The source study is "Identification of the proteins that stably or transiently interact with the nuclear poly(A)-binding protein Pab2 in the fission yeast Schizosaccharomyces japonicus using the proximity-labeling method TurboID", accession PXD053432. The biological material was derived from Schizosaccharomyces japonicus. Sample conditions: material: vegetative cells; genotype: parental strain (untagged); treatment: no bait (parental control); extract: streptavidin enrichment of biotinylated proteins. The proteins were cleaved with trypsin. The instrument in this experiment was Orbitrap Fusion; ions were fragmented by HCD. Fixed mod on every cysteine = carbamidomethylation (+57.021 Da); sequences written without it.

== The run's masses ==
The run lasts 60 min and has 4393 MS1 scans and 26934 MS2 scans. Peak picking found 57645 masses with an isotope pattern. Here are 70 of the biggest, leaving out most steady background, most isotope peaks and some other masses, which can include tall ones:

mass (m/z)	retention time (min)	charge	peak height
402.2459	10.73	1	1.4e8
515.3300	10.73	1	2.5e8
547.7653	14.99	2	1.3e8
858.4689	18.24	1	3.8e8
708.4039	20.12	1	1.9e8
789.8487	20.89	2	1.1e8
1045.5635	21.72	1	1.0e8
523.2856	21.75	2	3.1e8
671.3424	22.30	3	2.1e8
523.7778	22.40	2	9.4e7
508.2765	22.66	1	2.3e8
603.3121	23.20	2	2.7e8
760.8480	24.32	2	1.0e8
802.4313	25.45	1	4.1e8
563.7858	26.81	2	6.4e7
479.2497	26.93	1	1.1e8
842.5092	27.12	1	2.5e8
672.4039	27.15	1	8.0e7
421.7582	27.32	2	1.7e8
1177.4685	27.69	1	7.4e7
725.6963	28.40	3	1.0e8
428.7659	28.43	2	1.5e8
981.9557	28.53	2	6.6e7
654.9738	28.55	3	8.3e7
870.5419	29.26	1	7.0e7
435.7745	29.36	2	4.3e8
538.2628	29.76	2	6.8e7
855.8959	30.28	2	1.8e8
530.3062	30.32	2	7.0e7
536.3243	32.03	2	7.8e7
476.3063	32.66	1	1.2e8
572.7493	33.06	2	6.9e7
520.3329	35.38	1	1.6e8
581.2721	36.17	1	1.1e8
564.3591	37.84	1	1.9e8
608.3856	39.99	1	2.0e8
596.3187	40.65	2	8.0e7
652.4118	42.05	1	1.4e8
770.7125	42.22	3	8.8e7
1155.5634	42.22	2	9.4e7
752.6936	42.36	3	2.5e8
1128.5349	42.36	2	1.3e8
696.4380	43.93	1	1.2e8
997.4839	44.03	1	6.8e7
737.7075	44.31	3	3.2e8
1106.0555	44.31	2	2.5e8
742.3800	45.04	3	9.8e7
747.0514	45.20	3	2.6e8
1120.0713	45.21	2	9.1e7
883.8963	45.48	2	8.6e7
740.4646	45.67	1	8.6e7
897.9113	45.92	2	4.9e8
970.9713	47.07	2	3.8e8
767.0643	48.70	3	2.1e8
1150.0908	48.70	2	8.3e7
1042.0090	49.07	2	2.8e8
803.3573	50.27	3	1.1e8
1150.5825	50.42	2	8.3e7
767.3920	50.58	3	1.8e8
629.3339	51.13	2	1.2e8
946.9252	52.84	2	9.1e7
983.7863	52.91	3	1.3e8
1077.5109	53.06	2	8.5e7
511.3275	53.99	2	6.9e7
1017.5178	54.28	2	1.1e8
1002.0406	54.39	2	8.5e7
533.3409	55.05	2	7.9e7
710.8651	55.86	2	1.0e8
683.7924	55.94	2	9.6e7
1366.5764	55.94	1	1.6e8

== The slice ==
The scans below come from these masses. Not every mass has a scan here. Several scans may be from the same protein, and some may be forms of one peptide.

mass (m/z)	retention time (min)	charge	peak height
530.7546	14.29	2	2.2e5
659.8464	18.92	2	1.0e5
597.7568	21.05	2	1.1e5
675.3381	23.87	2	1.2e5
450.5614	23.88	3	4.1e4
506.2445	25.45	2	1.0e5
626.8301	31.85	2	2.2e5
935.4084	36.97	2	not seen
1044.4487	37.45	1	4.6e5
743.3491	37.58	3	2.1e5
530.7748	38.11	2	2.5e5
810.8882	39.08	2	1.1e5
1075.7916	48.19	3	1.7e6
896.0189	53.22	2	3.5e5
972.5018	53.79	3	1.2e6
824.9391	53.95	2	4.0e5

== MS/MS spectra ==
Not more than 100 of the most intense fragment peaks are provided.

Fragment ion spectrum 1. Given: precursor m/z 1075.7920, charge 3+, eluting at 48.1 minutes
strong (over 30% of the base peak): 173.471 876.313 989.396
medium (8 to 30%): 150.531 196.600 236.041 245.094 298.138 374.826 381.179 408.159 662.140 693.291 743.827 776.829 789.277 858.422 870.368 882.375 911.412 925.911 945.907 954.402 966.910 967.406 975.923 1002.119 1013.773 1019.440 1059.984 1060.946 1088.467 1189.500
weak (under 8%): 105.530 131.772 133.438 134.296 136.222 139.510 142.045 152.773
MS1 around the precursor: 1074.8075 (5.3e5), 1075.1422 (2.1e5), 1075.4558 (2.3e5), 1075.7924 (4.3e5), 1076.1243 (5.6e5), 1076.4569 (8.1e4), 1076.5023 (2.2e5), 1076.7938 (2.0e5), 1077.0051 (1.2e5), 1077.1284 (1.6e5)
Leading candidate: not identified

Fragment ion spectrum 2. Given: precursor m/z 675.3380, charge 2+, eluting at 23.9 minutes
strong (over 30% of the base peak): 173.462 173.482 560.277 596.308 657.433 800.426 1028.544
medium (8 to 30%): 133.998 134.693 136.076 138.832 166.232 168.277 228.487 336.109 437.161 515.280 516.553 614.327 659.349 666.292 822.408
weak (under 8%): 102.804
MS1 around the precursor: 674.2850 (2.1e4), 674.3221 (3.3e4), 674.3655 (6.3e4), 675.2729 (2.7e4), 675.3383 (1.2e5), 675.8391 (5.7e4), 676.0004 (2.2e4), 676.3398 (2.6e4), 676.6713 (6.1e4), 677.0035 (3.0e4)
Leading candidate: SAYDLSVHSAATK
Confidence in the match: 0.90
Next best: -
Protein: glycine--tRNA ligase (grs1, B6K0F9)
Fragment ions: [(136.076, "imm. Y"), (437.161, "b(4)"), (596.308, "y(11)^2+"), (614.327, "y(6)"), (800.426, "y(8)"), (1028.544, "y(10)")]

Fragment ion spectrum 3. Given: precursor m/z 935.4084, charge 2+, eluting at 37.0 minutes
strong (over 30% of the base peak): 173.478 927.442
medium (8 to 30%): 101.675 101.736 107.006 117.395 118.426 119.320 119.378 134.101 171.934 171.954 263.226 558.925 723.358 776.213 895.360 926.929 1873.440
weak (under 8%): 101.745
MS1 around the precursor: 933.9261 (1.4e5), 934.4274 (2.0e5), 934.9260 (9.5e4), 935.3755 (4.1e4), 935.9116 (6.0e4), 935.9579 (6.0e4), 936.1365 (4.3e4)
Leading candidate: no reliable match

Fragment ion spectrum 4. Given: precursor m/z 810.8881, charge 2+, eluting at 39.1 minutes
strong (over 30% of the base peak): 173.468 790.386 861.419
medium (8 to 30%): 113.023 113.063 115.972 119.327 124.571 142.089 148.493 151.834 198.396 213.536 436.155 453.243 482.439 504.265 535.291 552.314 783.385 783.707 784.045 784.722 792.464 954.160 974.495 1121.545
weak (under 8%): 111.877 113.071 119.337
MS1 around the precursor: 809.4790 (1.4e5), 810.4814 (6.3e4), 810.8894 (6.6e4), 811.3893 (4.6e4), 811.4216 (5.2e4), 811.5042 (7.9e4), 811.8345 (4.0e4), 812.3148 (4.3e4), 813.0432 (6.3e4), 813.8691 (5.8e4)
Leading candidate: AVEEAM(+15.99)LAWTQAER
Confidence in the match: 0.90
Next best: -
Protein: glycine--tRNA ligase (grs1, B6K0F9)
Fragment ions: [(790.386, "y(6)"), (861.419, "y(7)"), (974.495, "y(8)"), (1121.545, "y(9)")]

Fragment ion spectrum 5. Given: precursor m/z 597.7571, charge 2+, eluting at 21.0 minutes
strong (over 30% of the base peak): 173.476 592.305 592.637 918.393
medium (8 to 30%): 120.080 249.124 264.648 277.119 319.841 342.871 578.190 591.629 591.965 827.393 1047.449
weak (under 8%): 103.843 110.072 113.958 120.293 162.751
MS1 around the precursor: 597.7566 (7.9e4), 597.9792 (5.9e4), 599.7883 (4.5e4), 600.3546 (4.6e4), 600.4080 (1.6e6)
Leading candidate: FEDENFEHK
Confidence in the match: 0.50
Next best: none of these (0.50)
Protein: peptidylprolyl isomerase (wis2, B6K6L7), if the peptide is right
Fragment ions: [(110.072, "imm. H"), (120.080, "imm. F"), (249.124, "a(2)"), (277.119, "b(2)"), (918.393, "y(7)"), (1047.449, "y(8)")]

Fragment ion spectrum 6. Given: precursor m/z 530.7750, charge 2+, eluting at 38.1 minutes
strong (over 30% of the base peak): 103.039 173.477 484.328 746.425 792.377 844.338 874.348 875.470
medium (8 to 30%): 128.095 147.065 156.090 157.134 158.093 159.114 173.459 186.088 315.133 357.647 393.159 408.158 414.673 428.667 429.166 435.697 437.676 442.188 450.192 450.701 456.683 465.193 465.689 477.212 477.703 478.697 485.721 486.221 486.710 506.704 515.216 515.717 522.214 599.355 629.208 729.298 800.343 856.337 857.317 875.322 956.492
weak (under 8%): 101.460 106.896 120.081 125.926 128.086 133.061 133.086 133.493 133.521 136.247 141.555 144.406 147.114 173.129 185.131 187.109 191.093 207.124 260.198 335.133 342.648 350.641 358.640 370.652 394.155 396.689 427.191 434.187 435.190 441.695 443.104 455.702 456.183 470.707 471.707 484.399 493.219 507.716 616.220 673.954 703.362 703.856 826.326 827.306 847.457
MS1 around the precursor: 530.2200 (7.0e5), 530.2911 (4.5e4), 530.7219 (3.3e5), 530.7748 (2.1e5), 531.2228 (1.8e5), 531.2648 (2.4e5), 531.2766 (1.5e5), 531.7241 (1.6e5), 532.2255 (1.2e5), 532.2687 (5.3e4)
Leading candidate: NAEFDPLVR
Confidence in the match: 0.95
Next best: -
Protein: glycine--tRNA ligase (grs1, B6K0F9)
Fragment ions: [(120.081, "imm. F"), (158.093, "a(2)"), (186.088, "b(2)"), (315.133, "b(3)"), (484.328, "y(4)"), (599.355, "y(5)"), (746.425, "y(6)"), (875.470, "y(7)")]

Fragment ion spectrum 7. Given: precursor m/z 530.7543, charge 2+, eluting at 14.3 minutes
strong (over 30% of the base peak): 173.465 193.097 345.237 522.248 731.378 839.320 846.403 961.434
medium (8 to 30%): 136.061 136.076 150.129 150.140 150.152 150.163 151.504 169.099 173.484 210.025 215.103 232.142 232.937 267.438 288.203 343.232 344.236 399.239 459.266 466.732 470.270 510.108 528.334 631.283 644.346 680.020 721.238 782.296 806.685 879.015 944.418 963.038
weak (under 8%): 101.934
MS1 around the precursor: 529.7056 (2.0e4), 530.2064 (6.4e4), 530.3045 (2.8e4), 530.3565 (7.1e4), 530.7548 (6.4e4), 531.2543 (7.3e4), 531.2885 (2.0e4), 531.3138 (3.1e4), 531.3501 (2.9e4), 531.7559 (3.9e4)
Leading candidate: VDDSNANIGR
Confidence in the match: 0.99
Next best: -
Protein: glycine--tRNA ligase (grs1, B6K0F9)
Fragment ions: [(215.103, "b(2)"), (232.142, "y(2)"), (459.266, "y(4)"), (644.346, "y(6)"), (731.378, "y(7)"), (846.403, "y(8)"), (961.434, "y(9)")]

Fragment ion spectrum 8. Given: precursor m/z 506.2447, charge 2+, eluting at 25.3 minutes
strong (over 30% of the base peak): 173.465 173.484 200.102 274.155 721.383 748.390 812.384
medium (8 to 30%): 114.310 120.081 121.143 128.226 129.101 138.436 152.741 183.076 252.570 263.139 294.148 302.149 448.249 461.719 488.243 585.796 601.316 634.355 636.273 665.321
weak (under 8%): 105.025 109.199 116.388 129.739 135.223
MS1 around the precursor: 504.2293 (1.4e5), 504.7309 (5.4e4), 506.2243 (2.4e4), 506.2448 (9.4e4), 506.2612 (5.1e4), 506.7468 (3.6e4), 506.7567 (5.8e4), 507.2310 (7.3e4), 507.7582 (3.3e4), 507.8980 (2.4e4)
Leading candidate: AQFEELM(+15.99)K
Confidence in the match: 0.90
Next best: -
Protein: glycine--tRNA ligase (grs1, B6K0F9)
Fragment ions: [(120.081, "imm. F"), (129.101, "y(1)-18"), (183.076, "b(2)-17"), (200.102, "b(2)"), (294.148, "y(2)"), (461.719, "y(7)-18^2+"), (601.316, "y(5)-64"), (665.321, "y(5)"), (748.390, "y(6)-64"), (812.384, "y(6)")]

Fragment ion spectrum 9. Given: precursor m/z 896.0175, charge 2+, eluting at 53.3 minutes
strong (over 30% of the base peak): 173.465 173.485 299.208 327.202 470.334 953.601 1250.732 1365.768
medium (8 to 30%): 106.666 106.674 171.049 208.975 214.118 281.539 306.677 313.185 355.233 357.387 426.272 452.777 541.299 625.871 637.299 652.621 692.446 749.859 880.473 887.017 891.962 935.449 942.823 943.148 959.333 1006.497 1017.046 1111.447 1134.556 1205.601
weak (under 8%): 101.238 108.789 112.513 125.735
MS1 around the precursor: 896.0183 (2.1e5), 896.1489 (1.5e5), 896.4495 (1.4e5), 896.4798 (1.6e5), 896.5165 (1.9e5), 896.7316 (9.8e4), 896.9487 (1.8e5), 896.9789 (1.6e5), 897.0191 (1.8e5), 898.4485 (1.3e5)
Leading candidate: AAAIVDPAEPSSVIPILK
Confidence in the match: 0.90
Next best: -
Protein: hydroxyacylglutathione hydrolase (glo2, B6JYD6)
Fragment ions: [(214.118, "b(3)"), (299.208, "a(4)"), (327.202, "b(4)"), (355.233, "int(AAIV)"), (426.272, "b(5)"), (470.334, "y(4)"), (541.299, "b(6)"), (625.871, "y(12)^2+"), (887.017, "prec-18^2+"), (953.601, "y(9)"), (1250.732, "y(12)"), (1365.768, "y(13)")]

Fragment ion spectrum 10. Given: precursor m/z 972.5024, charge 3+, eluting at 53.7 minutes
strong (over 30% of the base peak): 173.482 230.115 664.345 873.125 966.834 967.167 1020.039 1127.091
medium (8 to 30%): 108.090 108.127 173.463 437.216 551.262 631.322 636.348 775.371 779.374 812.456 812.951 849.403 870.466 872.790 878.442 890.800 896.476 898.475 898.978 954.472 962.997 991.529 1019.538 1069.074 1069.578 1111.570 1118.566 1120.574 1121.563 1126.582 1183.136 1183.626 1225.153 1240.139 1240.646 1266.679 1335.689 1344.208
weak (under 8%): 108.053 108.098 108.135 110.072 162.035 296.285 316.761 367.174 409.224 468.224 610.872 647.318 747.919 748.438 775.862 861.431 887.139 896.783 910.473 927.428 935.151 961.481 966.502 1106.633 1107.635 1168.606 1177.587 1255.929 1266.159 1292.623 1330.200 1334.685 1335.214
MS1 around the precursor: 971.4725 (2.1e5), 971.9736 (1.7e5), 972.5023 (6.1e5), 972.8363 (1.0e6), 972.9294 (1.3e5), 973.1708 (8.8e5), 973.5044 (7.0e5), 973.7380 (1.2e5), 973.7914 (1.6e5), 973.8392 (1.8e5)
Leading candidate: no reliable match

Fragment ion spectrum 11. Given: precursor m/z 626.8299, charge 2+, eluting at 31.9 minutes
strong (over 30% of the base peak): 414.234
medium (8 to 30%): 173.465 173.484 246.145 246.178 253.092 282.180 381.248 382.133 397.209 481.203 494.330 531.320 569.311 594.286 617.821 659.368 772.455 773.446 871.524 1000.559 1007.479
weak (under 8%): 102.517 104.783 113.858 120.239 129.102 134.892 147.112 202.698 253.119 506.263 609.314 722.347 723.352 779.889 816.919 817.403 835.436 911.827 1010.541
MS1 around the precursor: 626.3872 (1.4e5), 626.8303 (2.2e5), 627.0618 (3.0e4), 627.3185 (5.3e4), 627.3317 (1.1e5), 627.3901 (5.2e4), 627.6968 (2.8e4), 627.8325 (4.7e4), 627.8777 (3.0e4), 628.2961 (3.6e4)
Leading candidate: DHEVIQIGDVK
Confidence in the match: 0.99
Next best: -
Protein: hydroxyacylglutathione hydrolase (glo2, B6JYD6)
Fragment ions: [(129.102, "y(1)-18"), (147.112, "y(1)"), (246.178, "y(2)"), (253.092, "b(2)"), (382.133, "b(3)"), (481.203, "b(4)"), (531.320, "y(5)"), (569.311, "y(10)^2+"), (594.286, "b(5)"), (617.821, "prec-18^2+"), (659.368, "y(6)"), (722.347, "b(6)"), (772.455, "y(7)"), (835.436, "b(7)"), (871.524, "y(8)"), (1000.559, "y(9)"), (1007.479, "b(9)")]

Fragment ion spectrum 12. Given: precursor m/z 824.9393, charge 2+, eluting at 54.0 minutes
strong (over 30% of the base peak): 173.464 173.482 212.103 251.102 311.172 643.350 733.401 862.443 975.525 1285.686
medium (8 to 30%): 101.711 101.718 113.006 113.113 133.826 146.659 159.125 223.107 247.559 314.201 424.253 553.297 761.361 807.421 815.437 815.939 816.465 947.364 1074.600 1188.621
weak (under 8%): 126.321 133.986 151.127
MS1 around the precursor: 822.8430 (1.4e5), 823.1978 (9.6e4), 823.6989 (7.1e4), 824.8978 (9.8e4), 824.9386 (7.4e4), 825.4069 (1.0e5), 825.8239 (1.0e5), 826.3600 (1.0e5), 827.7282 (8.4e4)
Leading candidate: SYIPNVIEPSFGLGR
Confidence in the match: 0.99
Next best: -
Protein: glycine--tRNA ligase (grs1, B6K0F9)
Fragment ions: [(212.103, "int(PN)"), (223.107, "a(2)"), (251.102, "b(2)"), (311.172, "int(PNV)"), (424.253, "int(IPNV)"), (553.297, "int(PNVIE)"), (643.350, "y(12)^2+"), (733.401, "y(7)"), (815.939, "prec-18^2+"), (862.443, "y(8)"), (975.525, "y(9)"), (1074.600, "y(10)"), (1285.686, "y(12)")]

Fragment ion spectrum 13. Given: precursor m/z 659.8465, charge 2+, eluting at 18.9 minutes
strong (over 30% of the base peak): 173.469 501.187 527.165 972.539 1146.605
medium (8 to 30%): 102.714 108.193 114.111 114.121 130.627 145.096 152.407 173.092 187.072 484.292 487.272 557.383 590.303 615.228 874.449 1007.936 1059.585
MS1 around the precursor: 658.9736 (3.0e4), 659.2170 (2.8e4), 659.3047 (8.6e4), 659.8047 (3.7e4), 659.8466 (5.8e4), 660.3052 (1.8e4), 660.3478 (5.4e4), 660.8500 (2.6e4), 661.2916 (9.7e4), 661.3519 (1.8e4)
Leading candidate: TASSPTIAATSSPK
Confidence in the match: 0.90
Next best: -
Protein: Cell wall biosynthesis/cell cycle regulator (smi1, B6K3D9)
Fragment ions: [(145.096, "a(2)"), (173.092, "b(2)"), (972.539, "y(10)"), (1059.585, "y(11)"), (1146.605, "y(12)")]

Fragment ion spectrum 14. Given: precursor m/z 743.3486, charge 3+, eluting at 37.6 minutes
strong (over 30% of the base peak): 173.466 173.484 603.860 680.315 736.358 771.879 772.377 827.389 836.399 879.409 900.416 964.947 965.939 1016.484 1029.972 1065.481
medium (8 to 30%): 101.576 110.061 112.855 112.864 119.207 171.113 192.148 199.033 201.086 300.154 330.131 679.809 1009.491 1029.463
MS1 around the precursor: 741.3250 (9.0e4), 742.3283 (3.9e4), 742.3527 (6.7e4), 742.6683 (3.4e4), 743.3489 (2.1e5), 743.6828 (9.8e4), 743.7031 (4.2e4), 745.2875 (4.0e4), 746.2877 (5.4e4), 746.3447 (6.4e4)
Leading candidate: VAEEEQALDNLHSATDAASEK
Confidence in the match: 0.40
Next best: none of these (0.60)
Fragment ions: [(171.113, "b(2)"), (300.154, "b(3)"), (330.131, "int(AEE)"), (679.809, "y(13)^2+"), (680.315, "y(13)^2+ isotope"), (736.358, "y(14)^2+"), (771.879, "y(15)^2+"), (772.377, "y(15)^2+ isotope"), (827.389, "y(16)-17^2+"), (879.409, "y(9)"), (900.416, "y(17)^2+"), (964.947, "y(18)^2+"), (1016.484, "y(10)"), (1029.463, "y(19)^2+"), (1029.972, "y(19)^2+ isotope")]

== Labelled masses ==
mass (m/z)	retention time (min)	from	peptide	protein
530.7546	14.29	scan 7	VDDSNANIGR	grs1
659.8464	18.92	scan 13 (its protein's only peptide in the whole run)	TASSPTIAATSSPK	smi1 (rests on one peptide)
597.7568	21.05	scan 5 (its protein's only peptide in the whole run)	FEDENFEHK (uncertain)	wis2, if the peptide is right (rests on one peptide)
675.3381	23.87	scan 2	SAYDLSVHSAATK	grs1
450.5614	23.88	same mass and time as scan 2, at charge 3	SAYDLSVHSAATK	grs1
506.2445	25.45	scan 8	AQFEELM(+15.99)K	grs1
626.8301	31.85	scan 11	DHEVIQIGDVK	glo2
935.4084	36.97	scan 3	unassigned	-
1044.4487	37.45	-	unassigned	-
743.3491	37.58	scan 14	VAEEEQALDNLHSATDAASEK (only a guess)	-
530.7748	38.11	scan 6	NAEFDPLVR	grs1
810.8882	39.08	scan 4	AVEEAM(+15.99)LAWTQAER	grs1
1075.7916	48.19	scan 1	unassigned	-
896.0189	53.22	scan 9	AAAIVDPAEPSSVIPILK	glo2
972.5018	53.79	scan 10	unassigned	-
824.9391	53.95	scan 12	SYIPNVIEPSFGLGR	grs1

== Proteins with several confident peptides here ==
- Scans 2, 4, 6, 7, 8 and 12: 6 peptides of glycine--tRNA ligase (grs1, B6K0F9). These scans cover residues 13-20, 387-399, 436-449, 491-505, 546-554 and 569-578 of its 653 residues.
- Scans 9 and 11: 2 peptides of hydroxyacylglutathione hydrolase (glo2, B6JYD6). These scans cover residues 30-47 and 100-110 of its 257 residues.